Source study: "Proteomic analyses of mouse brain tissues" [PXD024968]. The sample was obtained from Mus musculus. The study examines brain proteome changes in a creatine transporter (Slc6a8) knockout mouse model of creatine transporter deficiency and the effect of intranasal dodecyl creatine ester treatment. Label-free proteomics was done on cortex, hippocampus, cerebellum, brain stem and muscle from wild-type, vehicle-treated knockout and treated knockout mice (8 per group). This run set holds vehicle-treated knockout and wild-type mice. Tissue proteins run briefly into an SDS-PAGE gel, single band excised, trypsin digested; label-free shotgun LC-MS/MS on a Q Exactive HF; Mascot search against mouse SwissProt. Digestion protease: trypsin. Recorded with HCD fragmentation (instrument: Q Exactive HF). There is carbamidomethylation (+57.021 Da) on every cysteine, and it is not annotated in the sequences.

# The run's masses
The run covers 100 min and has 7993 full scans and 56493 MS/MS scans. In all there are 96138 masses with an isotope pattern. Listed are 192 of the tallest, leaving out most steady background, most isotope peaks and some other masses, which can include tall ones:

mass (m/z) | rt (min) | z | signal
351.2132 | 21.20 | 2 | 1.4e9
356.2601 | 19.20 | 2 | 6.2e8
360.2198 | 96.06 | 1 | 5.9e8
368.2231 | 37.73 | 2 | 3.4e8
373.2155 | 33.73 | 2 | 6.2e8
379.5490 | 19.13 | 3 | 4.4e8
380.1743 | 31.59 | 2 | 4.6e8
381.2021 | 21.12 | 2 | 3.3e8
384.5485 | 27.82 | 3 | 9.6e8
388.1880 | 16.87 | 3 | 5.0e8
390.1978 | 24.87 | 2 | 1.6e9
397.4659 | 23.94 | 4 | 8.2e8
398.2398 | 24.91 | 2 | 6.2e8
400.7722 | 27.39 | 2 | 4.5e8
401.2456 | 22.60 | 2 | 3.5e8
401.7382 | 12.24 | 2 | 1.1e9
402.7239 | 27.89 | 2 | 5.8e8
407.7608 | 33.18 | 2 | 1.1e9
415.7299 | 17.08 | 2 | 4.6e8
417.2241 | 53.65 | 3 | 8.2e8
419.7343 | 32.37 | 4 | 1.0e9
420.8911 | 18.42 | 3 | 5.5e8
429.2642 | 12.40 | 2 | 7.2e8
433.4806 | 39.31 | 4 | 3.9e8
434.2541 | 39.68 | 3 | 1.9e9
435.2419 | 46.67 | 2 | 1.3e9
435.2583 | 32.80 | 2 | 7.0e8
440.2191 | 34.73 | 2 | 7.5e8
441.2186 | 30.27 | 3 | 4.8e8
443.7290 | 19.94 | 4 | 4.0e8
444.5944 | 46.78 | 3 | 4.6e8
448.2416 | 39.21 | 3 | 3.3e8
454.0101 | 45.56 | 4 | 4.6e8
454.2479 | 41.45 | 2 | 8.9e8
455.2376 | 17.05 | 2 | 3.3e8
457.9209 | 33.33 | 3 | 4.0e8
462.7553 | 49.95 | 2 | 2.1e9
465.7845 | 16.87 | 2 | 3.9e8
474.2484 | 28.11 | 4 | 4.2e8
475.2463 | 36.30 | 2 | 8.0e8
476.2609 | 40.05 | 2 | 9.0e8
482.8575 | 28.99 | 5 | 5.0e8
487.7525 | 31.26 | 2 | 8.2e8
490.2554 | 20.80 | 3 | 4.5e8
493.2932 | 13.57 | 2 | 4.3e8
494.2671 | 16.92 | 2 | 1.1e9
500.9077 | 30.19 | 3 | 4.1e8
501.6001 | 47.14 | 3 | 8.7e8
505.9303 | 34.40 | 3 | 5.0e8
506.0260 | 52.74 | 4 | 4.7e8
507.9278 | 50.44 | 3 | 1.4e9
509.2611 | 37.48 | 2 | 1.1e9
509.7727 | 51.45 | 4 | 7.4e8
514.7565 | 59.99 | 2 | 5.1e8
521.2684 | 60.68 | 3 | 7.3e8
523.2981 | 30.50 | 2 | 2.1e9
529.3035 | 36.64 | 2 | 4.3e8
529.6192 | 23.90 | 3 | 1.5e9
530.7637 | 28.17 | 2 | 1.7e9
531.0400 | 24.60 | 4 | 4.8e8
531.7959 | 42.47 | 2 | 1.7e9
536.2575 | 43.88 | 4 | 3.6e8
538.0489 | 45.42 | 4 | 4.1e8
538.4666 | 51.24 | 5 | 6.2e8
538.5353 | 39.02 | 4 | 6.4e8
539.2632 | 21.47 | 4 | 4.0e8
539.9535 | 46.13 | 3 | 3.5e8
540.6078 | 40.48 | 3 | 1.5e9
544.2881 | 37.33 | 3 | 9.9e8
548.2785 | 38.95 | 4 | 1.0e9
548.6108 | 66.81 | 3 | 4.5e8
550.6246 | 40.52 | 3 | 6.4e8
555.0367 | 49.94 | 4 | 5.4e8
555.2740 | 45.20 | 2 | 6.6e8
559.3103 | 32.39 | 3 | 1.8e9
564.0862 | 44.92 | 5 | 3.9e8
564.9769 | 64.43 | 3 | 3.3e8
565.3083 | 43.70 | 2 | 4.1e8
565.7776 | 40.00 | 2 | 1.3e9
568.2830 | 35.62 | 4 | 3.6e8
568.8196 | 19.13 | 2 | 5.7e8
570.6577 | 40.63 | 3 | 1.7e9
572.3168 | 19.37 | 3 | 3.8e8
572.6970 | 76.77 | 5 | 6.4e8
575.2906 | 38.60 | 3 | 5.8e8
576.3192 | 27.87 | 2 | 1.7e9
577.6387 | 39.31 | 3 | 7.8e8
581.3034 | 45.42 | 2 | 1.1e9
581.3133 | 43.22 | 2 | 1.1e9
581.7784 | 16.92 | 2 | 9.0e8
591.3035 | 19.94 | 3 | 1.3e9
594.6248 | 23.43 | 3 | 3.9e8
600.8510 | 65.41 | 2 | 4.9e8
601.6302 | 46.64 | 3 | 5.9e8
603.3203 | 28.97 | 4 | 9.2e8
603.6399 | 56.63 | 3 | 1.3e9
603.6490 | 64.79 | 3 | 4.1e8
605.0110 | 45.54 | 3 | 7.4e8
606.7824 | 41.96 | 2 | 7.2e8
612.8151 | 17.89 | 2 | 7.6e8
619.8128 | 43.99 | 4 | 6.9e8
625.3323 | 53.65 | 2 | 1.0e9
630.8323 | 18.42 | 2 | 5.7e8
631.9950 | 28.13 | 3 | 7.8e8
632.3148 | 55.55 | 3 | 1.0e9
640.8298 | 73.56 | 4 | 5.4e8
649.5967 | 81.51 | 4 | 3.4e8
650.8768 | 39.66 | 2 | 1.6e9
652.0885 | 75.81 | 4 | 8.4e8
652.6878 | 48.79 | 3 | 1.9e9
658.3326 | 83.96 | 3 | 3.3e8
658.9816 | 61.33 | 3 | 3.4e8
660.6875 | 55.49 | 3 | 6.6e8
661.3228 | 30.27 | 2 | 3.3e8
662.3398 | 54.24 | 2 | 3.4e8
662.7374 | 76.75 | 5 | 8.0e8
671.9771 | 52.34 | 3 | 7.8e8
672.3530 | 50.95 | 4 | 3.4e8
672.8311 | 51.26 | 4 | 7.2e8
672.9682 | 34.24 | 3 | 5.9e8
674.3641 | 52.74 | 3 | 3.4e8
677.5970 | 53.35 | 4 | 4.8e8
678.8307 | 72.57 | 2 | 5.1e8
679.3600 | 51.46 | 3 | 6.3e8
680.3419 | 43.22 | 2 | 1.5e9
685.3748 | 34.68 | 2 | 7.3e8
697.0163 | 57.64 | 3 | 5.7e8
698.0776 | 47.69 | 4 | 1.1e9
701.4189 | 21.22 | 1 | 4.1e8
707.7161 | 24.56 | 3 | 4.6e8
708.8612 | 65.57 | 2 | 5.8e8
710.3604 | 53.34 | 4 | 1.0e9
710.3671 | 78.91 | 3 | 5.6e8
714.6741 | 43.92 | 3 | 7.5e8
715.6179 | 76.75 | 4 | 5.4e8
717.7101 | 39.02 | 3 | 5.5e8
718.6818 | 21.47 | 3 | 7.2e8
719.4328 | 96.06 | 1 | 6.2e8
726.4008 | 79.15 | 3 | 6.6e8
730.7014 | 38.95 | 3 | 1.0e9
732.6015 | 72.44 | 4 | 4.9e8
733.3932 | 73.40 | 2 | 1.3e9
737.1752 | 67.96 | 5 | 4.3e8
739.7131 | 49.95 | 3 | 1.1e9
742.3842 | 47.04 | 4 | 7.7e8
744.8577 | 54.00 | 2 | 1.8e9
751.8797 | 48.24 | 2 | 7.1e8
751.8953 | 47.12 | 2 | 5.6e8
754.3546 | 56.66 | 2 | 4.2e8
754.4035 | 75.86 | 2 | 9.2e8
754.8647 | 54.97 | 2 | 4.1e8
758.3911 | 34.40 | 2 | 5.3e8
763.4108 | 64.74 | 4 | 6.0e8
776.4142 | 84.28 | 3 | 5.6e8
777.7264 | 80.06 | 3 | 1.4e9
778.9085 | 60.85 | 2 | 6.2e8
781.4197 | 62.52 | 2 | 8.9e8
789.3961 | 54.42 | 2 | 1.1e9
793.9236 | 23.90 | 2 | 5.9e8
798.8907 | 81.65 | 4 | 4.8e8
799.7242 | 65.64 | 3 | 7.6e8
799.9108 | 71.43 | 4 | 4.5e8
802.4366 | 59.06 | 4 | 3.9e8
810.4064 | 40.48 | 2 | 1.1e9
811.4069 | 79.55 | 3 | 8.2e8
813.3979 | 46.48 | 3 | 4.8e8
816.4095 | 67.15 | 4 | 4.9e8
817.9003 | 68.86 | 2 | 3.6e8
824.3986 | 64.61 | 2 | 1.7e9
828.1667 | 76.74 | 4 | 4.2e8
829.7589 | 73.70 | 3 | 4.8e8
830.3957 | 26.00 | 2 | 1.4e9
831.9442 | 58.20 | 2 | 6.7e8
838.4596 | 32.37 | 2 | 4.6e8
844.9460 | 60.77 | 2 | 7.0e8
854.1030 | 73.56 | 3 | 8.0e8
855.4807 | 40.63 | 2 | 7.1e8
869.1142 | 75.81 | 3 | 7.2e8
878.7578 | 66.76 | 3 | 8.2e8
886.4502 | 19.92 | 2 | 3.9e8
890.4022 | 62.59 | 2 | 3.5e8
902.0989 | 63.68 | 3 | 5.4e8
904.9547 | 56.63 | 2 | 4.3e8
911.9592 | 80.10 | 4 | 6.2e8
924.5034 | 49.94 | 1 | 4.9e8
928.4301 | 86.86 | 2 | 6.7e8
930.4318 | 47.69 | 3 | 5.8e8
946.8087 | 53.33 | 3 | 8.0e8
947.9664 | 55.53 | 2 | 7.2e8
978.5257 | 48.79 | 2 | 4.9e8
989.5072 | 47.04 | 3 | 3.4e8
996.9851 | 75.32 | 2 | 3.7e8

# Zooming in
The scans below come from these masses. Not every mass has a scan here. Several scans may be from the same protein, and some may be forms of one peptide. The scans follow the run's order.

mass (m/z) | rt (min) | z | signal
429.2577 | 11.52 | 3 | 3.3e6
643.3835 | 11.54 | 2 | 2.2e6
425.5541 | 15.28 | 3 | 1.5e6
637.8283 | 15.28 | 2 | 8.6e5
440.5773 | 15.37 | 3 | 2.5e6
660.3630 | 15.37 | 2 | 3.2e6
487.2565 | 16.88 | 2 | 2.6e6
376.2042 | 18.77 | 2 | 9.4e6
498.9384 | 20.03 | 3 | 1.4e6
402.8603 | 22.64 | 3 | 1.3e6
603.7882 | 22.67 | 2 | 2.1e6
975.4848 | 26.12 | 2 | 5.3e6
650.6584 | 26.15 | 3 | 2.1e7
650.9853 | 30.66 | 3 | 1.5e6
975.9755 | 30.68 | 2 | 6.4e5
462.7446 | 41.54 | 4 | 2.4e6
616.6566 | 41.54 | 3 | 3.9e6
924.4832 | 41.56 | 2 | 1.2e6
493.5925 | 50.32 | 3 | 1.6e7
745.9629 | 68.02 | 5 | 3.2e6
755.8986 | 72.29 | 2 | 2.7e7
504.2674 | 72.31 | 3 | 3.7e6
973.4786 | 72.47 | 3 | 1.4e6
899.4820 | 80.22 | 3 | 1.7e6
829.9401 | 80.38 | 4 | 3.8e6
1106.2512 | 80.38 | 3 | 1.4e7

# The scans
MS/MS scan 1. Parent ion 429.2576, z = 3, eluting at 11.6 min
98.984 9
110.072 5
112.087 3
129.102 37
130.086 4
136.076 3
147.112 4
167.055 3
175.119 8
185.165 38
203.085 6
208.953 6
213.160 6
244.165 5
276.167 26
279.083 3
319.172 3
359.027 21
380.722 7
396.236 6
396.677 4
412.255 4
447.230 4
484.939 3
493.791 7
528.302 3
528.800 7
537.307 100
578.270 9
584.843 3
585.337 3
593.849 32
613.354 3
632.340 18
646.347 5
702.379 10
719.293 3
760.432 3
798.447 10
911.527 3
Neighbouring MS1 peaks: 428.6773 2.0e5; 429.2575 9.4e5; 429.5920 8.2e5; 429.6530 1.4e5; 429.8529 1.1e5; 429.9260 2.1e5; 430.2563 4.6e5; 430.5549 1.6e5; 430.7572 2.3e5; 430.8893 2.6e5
Ranking:
#1 VISKRPISETR - 0.99
From: Titin (Ttn, A2ASS6)
Annotation: y(9)++ 537.307, a(2)+ 185.165, y(10)++ 593.849, y(2)+ 276.167, y(6)+ 702.379, y(1)+ 175.119, y(8)++ 493.791, b(2)+ 213.160, y(10)+++ 396.236, y(10)-NH3++ 585.337, y(10)-H2O++ 584.843, imm R-NH3 112.087, y(9)-H2O++ 528.302

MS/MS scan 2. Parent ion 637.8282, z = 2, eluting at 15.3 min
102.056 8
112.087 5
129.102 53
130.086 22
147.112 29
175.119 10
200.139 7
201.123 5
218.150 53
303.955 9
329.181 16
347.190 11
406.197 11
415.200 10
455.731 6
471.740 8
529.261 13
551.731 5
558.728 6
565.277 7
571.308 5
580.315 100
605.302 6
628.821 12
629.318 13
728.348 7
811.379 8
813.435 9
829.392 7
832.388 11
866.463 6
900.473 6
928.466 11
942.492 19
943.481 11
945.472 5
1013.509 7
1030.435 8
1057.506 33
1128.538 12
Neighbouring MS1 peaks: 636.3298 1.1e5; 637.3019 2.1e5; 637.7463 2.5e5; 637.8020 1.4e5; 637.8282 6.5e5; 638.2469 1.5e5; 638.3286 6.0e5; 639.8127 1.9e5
Ranking:
#1 DHRGVYTVEAK - 0.99
From: Titin (Ttn, A2ASS6)
Annotation: y(10)++ 580.315, y(2)+ 218.150, y(1)-H2O+ 129.102, b(9)+ 1057.506, y(1)+ 147.112, y(1)-NH3+ 130.086, y(3)-H2O+ 329.181, parent-NH3++ 629.318, b(9)++ 529.261, parent-H2O++ 628.821, b(10)+ 1128.538, b(8)+ 928.466, b(7)-H2O++ 406.197, y(3)+ 347.190, b(7)++ 415.200, imm E 102.056, b(7)-H2O+ 811.379, y(2)-H2O+ 200.139, b(7)+ 829.392, b(5)+ 565.277, b(6)+ 728.348, a(8)+ 900.473, b(8)-H2O++ 455.731, y(8)+ 866.463, y(10)-H2O++ 571.308, y(2)-NH3+ 201.123, imm R-NH3 112.087

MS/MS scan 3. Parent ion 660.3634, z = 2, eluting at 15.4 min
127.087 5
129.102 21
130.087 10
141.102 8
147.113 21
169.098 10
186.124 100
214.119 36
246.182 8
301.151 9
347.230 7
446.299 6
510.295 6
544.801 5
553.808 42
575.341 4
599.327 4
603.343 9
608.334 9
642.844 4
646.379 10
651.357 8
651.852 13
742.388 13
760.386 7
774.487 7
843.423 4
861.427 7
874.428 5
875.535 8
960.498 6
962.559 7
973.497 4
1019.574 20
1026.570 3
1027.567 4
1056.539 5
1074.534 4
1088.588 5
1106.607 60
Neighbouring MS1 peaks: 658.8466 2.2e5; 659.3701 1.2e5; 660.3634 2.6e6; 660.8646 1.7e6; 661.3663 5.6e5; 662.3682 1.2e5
Ranking:
#1 NVSGSTKAEVTVK - 0.99
From: Titin (Ttn, A2ASS6)
Annotation: a(2)+ 186.124, y(11)+ 1106.607, y(11)++ 553.808, b(2)+ 214.119, y(1)-H2O+ 129.102, y(1)+ 147.113, y(10)+ 1019.574, parent-NH3++ 651.852, y(6)+ 646.379, y(1)-NH3+ 130.087, y(12)++ 603.343, b(3)+ 301.151, y(2)+ 246.182, parent-H2O++ 651.357, y(9)+ 962.559, y(3)+ 347.230, y(4)+ 446.299, y(10)++ 510.295, y(11)-H2O++ 544.801, b(11)-H2O+ 1056.539, b(9)+ 874.428, y(11)-H2O+ 1088.588, y(5)+ 575.341, b(10)+ 973.497

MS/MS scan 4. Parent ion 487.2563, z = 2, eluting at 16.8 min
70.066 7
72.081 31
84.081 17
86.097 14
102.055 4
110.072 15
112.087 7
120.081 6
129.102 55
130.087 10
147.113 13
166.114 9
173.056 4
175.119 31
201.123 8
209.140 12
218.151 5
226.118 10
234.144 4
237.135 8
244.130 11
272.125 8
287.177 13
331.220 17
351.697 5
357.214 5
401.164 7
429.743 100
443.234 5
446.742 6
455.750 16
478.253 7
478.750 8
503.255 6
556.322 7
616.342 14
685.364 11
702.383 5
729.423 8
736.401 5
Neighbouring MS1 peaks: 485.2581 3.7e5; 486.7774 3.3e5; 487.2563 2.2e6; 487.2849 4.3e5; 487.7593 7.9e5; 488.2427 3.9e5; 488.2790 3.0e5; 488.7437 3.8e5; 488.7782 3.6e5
Ranking:
#1 DGVEIERR - 0.99
From: Titin (Ttn, A2ASS6)
Annotation: y(7)++ 429.743, y(1)+ 175.119, imm V 72.081, y(2)+ 331.220, imm L/I 86.097, y(4)++ 287.177, y(5)-NH3+ 685.364, a(3)+ 244.130, b(3)+ 272.125, imm R-NH3 112.087, b(4)+ 401.164, y(4)-NH3+ 556.322, parent-H2O++ 478.253, y(5)+ 702.383, y(5)++ 351.697, y(3)-NH3+ 443.234, b(2)+ 173.056, imm E 102.055

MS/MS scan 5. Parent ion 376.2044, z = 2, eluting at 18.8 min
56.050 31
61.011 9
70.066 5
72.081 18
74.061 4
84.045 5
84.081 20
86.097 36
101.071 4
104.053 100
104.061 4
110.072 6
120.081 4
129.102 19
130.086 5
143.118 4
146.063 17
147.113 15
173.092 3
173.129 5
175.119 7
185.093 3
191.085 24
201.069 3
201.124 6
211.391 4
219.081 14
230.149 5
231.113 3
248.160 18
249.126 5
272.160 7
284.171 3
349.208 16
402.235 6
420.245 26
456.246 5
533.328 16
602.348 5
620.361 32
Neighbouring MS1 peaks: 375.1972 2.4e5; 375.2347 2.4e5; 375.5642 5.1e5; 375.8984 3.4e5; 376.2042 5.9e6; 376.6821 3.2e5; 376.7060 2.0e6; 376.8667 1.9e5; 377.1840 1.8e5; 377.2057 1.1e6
Ranking:
#1 MSIATTK - 0.99
From: Titin (Ttn, A2ASS6)
Annotation: imm M 104.053, imm L/I 86.097, y(6)+ 620.361, y(4)+ 420.245, a(2)+ 191.085, imm K-NH3 84.081, y(1)-H2O+ 129.102, y(2)+ 248.160, y(3)+ 349.208, y(5)+ 533.328, y(1)+ 147.113, b(2)+ 219.081, internal SIA 272.160, internal SI 201.124, y(4)-H2O+ 402.235, y(1)-NH3+ 130.086, internal SI-CO 173.129, y(2)-H2O+ 230.149, y(6)-H2O+ 602.348, imm T 74.061, b(2)-H2O+ 201.069, internal AT 173.092

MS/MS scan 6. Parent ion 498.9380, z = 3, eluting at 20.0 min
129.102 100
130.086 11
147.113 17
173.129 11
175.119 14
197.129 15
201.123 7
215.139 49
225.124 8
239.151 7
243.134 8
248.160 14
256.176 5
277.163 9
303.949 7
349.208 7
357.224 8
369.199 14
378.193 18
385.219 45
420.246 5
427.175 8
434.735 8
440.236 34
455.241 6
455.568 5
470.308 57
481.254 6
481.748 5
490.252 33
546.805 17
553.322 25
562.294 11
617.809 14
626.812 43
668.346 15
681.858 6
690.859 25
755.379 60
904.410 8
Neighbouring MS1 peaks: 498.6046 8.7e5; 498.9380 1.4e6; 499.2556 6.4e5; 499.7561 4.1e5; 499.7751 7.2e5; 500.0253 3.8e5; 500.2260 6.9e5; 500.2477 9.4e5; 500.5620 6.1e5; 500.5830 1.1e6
Ranking:
#1 LKETDRMSIATTK via the M+1 peak - 0.99
From: Titin (Ttn, A2ASS6)
Annotation: y(1)-H2O+ 129.102, y(11)++ 626.812, y(12)++ 690.859, y(1)+ 147.113, y(11)-H2O++ 617.809, y(2)+ 248.160, y(1)-NH3+ 130.086, y(10)++ 562.294, y(3)+ 349.208, y(12)-H2O++ 681.858, y(4)+ 420.246

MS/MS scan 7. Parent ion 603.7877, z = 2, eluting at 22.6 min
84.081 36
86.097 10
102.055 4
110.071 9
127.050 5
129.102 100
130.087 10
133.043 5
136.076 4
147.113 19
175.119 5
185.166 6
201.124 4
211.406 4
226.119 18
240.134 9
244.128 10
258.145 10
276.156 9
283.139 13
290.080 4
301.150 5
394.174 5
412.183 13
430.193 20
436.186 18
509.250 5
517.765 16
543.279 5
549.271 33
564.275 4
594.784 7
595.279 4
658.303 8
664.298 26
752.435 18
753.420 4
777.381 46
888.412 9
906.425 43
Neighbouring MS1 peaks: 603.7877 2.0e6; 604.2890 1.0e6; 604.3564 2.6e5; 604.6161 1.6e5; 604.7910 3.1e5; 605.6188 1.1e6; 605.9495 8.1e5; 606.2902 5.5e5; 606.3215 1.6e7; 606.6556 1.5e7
Ranking:
#1 GDKELDLCEK - 0.99
From: Titin (Ttn, A2ASS6)
Annotation: y(1)-H2O+ 129.102, y(6)+ 777.381, y(7)+ 906.425, imm K-NH3 84.081, y(4)+ 549.271, y(5)+ 664.298, b(4)+ 430.193, y(1)+ 147.113, y(3)+ 436.186, y(8)++ 517.765, b(3)-H2O+ 283.139, b(4)-H2O+ 412.183, imm L/I 86.097, y(2)-H2O+ 258.145, internal DK 244.128, y(1)-NH3+ 130.087, y(2)+ 276.156, y(7)-H2O+ 888.412, b(6)+ 658.303, parent-H2O++ 594.784, y(8)-NH3++ 509.250, b(3)+ 301.150, b(5)+ 543.279, imm C(cam) 133.043, parent-NH3++ 595.279, imm E 102.055, internal CE 290.080

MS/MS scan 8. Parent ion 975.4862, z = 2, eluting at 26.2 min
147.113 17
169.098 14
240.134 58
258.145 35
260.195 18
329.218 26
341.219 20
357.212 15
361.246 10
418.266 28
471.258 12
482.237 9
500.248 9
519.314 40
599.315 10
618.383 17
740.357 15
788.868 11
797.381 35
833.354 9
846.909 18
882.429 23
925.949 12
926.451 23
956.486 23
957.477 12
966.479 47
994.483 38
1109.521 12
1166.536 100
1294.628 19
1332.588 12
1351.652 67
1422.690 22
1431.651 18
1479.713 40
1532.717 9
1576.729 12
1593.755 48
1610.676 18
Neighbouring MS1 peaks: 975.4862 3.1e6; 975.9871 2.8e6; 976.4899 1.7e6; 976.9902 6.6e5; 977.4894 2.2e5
Ranking:
#1 VSAVNGAGKGDSCEVTGTIK - 0.99
From: Titin (Ttn, A2ASS6)
Annotation: y(11)+ 1166.536, y(13)+ 1351.652, b(3)-H2O+ 240.134, y(16)+ 1593.755, parent-H2O++ 966.479, y(15)+ 1479.713, y(5)+ 519.314, y(9)+ 994.483, y(16)++ 797.381, b(3)+ 258.145, y(4)+ 418.266, a(4)+ 329.218, y(19)++ 13C 926.451, b(11)+ 956.486, y(18)++ 882.429, y(14)+ 1422.690, y(12)+ 1294.628, y(2)+ 260.195, y(17)++ 846.909, b(15)+ 1431.651, y(6)+ 618.383, y(1)+ 147.113, b(4)+ 357.212, y(15)++ 740.357, b(2)-H2O+ 169.098, y(16)-NH3+ 1576.729, b(14)+ 1332.588, b(5)+ 471.258, y(10)+ 1109.521, y(19)++ 925.949, y(16)-NH3++ 788.868, y(3)+ 361.246, b(7)+ 599.315, b(16)+ 1532.717

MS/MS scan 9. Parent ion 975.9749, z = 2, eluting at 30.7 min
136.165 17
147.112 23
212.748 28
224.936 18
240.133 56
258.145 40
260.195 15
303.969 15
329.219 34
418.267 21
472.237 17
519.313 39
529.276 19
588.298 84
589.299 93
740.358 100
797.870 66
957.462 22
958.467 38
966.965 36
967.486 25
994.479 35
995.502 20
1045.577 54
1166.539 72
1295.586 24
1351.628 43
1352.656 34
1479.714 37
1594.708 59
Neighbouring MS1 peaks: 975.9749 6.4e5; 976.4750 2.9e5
Against scan 8, this peptide measures about 0.98 Da heavier. Shared peaks include scan 8's y(2)+, y(4)+, y(5)+, y(9)+, y(11)+, y(13)+, y(15)+ and y(15)++. Shifted by that mass, divided by the ion's charge: that scan's b(5)+ to 472.237, b(11)+ to 957.462, y(16)+ to 1594.708, y(16)++ to 797.870.
Ranking:
#1 VSAVN(+0.98)GAGKGDSCEVTGTIK - 0.99
From: Titin (Ttn, A2ASS6)
Annotation: y(15)++ 740.358, y(11)+ 1166.539, y(16)++ 797.870, y(16)+ 1594.708, b(3)-H2O+ 240.133, y(13)+ 1351.628, b(3)+ 258.145, y(5)+ 519.313, y(15)+ 1479.714, parent-H2O++ 966.965, y(9)+ 994.479, y(1)+ 147.112, b(11)+ 957.462, y(4)+ 418.267, b(5)+ 472.237, y(2)+ 260.195

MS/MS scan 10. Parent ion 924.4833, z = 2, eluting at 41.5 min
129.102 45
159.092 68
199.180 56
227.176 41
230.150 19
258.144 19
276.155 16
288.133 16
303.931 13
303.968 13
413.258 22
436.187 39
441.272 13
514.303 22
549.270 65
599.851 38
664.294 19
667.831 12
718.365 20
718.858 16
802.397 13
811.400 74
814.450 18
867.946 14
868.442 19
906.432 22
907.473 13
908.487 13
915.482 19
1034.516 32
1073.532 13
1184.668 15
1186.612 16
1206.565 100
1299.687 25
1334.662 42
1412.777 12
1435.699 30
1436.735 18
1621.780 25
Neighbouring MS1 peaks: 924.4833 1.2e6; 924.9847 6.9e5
Compared with scan 7, the neutral mass is about 641.39 Da heavier. Shared peaks include scan 7's y(2)+, y(3)+, y(4)+, y(5)+ and y(7)+. Moved by the same mass: scan 7's b(5)+ to 1184.668 (b(10)+ here), b(6)+ to 1299.687 (b(11)+ here).
Ranking:
#1 IIWTKGDKELDLCEK - 0.99
From: Titin (Ttn, A2ASS6)
Annotation: y(10)+ 1206.565, y(13)++ 811.400, imm W 159.092, y(4)+ 549.270, a(2)+ 199.180, y(1)-H2O+ 129.102, y(11)+ 1334.662, b(2)+ 227.176, y(3)+ 436.187, y(8)+ 1034.516, y(12)+ 1435.699, b(11)+ 1299.687, y(13)+ 1621.780, y(7)+ 906.432, b(4)+ 514.303, b(3)+ 413.258, y(12)++ 718.365, internal TK 230.150, y(5)+ 664.294, parent-H2O++ 915.482, y(14)++ 13C 868.442, y(2)-H2O+ 258.144, b(7)+ 814.450, internal WT 288.133, y(2)+ 276.155, b(10)+ 1184.668, y(14)++ 867.946, y(13)-H2O++ 802.397, y(11)++ 667.831, b(12)+ 1412.777

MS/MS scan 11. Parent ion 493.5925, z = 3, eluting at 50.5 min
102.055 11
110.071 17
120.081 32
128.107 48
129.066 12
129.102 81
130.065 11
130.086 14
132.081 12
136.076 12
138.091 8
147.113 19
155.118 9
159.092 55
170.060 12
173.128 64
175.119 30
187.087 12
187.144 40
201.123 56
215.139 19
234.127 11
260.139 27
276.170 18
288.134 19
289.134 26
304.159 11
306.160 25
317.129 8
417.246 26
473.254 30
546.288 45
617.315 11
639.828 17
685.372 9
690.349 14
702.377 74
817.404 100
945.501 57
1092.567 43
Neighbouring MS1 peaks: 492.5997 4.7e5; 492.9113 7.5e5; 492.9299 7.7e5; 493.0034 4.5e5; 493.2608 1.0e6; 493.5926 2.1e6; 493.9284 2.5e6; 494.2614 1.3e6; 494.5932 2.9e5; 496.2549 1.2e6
Ranking:
#1 VTWFKDGVEIER - 0.99
From: Titin (Ttn, A2ASS6)
Annotation: y(7)+ 817.404, y(6)+ 702.377, a(2)+ 173.128, y(8)+ 945.501, b(2)+ 201.123, imm W 159.092, y(4)+ 546.288, y(9)+ 1092.567, imm F 120.081, y(1)+ 175.119, y(8)++ 473.254, internal TW-CO 260.139, y(3)+ 417.246, internal TW 288.134, internal FK 276.170, y(10)++ 639.828, y(11)++ 690.349, imm E 102.055, y(2)+ 304.159

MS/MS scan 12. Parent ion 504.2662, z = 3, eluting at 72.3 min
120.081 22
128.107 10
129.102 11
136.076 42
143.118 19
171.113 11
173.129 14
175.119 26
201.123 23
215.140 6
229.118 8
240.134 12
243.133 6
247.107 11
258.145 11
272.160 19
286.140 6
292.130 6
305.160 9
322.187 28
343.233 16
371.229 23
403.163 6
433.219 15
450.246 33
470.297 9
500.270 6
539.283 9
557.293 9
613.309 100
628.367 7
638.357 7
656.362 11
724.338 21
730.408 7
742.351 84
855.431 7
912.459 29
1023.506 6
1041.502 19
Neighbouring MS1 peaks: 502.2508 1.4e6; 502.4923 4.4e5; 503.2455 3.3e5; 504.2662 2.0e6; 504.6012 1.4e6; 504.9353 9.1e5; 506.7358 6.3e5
Ranking:
#1 VTGLVEGLEYQFR - 0.99
From: Titin (Ttn, A2ASS6)
Annotation: y(4)+ 613.309, y(5)+ 742.351, imm Y 136.076, y(3)+ 450.246, y(7)+ 912.459, y(2)+ 322.187, y(1)+ 175.119, b(4)+ 371.229, b(2)+ 201.123, imm F 120.081, y(5)-H2O+ 724.338, internal TGL 272.160, y(8)+ 1041.502, internal GL-CO 143.118, a(4)+ 343.233, y(3)-NH3+ 433.219, a(2)+ 173.129, b(3)-H2O+ 240.134, b(3)+ 258.145, b(7)+ 656.362, internal GL 171.113, b(5)+ 470.297, y(2)-NH3+ 305.160, internal VE 229.118, y(6)+ 855.431, b(7)-H2O+ 638.357, a(7)+ 628.367, internal LE 243.133, internal LE-CO 215.140, internal YQ 292.130, internal VEG 286.140

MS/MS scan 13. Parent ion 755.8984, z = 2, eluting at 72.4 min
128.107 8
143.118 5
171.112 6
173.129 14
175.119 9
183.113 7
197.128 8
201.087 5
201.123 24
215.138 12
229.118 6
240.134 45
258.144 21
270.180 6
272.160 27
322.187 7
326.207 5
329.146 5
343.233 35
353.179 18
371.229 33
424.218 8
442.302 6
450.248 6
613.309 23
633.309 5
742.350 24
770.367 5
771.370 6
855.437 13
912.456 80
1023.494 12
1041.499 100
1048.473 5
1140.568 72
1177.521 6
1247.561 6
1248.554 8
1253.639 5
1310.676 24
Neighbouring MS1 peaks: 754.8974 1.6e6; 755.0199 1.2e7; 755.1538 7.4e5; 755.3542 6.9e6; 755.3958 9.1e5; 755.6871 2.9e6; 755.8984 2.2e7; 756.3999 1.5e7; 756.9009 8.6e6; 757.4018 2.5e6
The same neutral mass as scan 12, at another charge and at about the same time. The peaks in common include that scan's y(1)+, y(2)+, y(3)+, y(4)+, y(5)+, y(6)+, y(7)+ and y(8)+.
Ranking:
#1 VTGLVEGLEYQFR - 0.99
From: Titin (Ttn, A2ASS6)
Annotation: y(8)+ 1041.499, y(7)+ 912.456, y(9)+ 1140.568, b(3)-H2O+ 240.134, a(4)+ 343.233, b(4)+ 371.229, internal TGL 272.160, y(11)+ 1310.676, b(2)+ 201.123, y(5)+ 742.350, y(4)+ 613.309, b(3)+ 258.144, a(2)+ 173.129, y(6)+ 855.437, y(8)-H2O+ 1023.494, y(1)+ 175.119, y(2)+ 322.187, b(2)-H2O+ 183.113, y(3)+ 450.248, internal GLV 270.180, internal VE 229.118, internal GL 171.112, internal GL-CO 143.118

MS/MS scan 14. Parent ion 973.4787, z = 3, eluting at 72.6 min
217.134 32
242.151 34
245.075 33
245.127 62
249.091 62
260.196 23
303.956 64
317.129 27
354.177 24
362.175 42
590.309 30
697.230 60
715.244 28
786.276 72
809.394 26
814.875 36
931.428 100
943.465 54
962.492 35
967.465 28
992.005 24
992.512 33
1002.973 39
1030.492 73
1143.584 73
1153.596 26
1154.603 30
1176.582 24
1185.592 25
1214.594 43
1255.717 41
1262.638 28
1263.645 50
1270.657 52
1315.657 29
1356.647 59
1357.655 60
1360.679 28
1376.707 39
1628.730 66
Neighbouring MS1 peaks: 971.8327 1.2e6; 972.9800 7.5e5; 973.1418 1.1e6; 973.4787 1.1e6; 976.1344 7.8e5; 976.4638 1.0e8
Ranking:
#1 M(+15.99)TLWWEAPLNDGCAPVTHYIIEKR via the M+2 peak - 0.50
#2 M(+15.99)TLWWEAPLN(+0.98)DGCAPVTHYIIEKR via the M+1 peak - 0.10
#3 something unlisted - 0.40
A deamidated peptide is hard to tell from a heavier isotope of the unmodified one.
From: Titin (Ttn, A2ASS6), if the peptide is right
Annotation (best match): b(2)+ 249.091, b(3)+ 362.175, y(10)+ 1255.717, y(17)++ 13C 992.512, b(8)-CH4SO+ 967.465, y(17)++ 992.005, y(20)-NH3++ 1176.582

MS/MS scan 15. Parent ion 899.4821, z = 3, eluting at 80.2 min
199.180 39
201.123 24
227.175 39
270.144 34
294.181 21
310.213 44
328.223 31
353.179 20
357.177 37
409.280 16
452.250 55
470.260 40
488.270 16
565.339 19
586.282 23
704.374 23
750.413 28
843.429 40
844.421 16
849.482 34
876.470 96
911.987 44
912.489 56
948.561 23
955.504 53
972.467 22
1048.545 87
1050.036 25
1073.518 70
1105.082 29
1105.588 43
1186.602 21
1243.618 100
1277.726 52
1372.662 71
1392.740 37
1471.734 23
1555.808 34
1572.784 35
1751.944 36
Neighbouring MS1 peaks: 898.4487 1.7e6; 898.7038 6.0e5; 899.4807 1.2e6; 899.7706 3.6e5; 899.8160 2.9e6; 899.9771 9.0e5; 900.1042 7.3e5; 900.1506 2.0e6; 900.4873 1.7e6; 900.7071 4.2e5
Ranking:
#1 STVSLIWSAPVYDGGSKVVGYIIER - 0.90
From: Titin (Ttn, A2ASS6)
Annotation: y(16)++ 876.470, y(19)++ 1048.545, y(17)++ 13C 912.489, y(18)++ 955.504, y(12)+ 1277.726, y(17)++ 911.987, y(20)++ 13C 1105.588, b(5)-H2O+ 470.260, y(13)+ 1392.740, b(4)-H2O+ 357.177, y(16)+ 1751.944, y(14)+ 1555.808, y(7)+ 849.482, b(3)-H2O+ 270.144, y(20)++ 1105.082, y(6)+ 750.413, internal TV 201.123, b(5)+ 488.270
Looks chimeric with: ILTVEGLTEGSLYEFK, charge 2, m/z 899.98; its peaks: b(2)+ 227.175, y(2)+ 294.181, b(3)+ 328.223, y(7)+ 843.429, y(8)+ 972.467, y(9)+ 1073.518, y(10)+ 1186.602, y(11)+ 1243.618, y(12)+ 1372.662, y(13)+ 1471.734, y(14)+ 1572.784

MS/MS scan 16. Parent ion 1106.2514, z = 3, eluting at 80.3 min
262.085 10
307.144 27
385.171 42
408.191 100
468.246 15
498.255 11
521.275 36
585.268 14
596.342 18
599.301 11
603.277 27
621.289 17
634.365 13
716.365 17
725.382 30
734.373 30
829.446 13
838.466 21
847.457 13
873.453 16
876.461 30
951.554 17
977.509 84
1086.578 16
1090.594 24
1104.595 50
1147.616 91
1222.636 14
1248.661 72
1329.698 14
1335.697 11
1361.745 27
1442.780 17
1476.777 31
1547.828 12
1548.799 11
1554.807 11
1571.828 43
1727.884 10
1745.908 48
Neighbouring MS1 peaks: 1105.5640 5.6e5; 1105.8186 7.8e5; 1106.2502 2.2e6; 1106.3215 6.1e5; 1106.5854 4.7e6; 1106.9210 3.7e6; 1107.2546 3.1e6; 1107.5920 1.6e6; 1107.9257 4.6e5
Ranking:
#1 EAFSSVIIKEPQIEPTADLTGITNQLITCK - 0.99
From: Titin (Ttn, A2ASS6)
Annotation: y(3)+ 408.191, y(10)+ 1147.616, y(8)+ 977.509, y(11)+ 1248.661, b(10)+ 1104.595, y(16)+ 1745.908, b(14)+ 1571.828, internal PTAD 385.171, y(4)+ 521.275, y(13)+ 1476.777, y(7)+ 876.461, b(7)+ 734.373, y(12)+ 1361.745, y(2)+ 307.144, b(6)-H2O+ 603.277, y(9)+ 1090.594, b(13)+ 1442.780, b(6)+ 621.289, b(7)-H2O+ 716.365, y(16)++ 873.453, b(10)-H2O+ 1086.578, internal EPQI 468.246, b(12)+ 1329.698, y(5)+ 634.365, b(8)+ 847.457, b(8)-H2O+ 829.446, internal PTADL 498.255, internal PTADLT 599.301, b(14)-NH3+ 1554.807, internal TC 262.085

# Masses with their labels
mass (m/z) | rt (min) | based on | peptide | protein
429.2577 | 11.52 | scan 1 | VISKRPISETR | Ttn
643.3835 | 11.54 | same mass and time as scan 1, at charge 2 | VISKRPISETR | Ttn
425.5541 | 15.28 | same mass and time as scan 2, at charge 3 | DHRGVYTVEAK | Ttn
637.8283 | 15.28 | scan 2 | DHRGVYTVEAK | Ttn
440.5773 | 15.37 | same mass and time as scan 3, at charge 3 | NVSGSTKAEVTVK | Ttn
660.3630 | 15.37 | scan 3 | NVSGSTKAEVTVK | Ttn
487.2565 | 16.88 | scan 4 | DGVEIERR | Ttn
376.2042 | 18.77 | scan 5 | MSIATTK | Ttn
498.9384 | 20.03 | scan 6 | LKETDRMSIATTK via the M+1 peak | Ttn
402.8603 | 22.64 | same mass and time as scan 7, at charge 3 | GDKELDLCEK | Ttn
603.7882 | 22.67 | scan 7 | GDKELDLCEK | Ttn
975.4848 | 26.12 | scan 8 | VSAVNGAGKGDSCEVTGTIK | Ttn
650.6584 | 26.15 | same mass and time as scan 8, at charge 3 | VSAVNGAGKGDSCEVTGTIK | Ttn
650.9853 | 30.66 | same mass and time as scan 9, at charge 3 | VSAVN(+0.98)GAGKGDSCEVTGTIK | Ttn
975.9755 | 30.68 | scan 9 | VSAVN(+0.98)GAGKGDSCEVTGTIK | Ttn
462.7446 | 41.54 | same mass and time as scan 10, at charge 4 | IIWTKGDKELDLCEK | Ttn
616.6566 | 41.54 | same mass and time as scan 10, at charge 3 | IIWTKGDKELDLCEK | Ttn
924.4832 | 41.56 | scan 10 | IIWTKGDKELDLCEK | Ttn
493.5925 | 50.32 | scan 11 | VTWFKDGVEIER | Ttn
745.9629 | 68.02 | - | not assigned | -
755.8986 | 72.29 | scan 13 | VTGLVEGLEYQFR | Ttn
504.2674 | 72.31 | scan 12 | VTGLVEGLEYQFR | Ttn
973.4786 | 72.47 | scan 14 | M(+15.99)TLWWEAPLNDGCAPVTHYIIEKR via the M+2 peak (uncertain) | Ttn, if the peptide is right
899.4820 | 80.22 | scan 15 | STVSLIWSAPVYDGGSKVVGYIIER | Ttn
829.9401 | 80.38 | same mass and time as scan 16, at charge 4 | EAFSSVIIKEPQIEPTADLTGITNQLITCK | Ttn
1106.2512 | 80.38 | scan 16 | EAFSSVIIKEPQIEPTADLTGITNQLITCK | Ttn

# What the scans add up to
- Scans 1, 2, 3, 4, 5, 6, 7, 8, 9, 10, 11, 12, 13, 15 and 16: 13 peptides of Titin (Ttn, A2ASS6). These scans cover residues 29779-29791, 29813-29836, 29990-30000, 30117-30136, 30420-30449, 30477-30489, 30691-30703, 30742-30766 and 30868-30882 of its 35213 residues. Scan 14 may belong here too.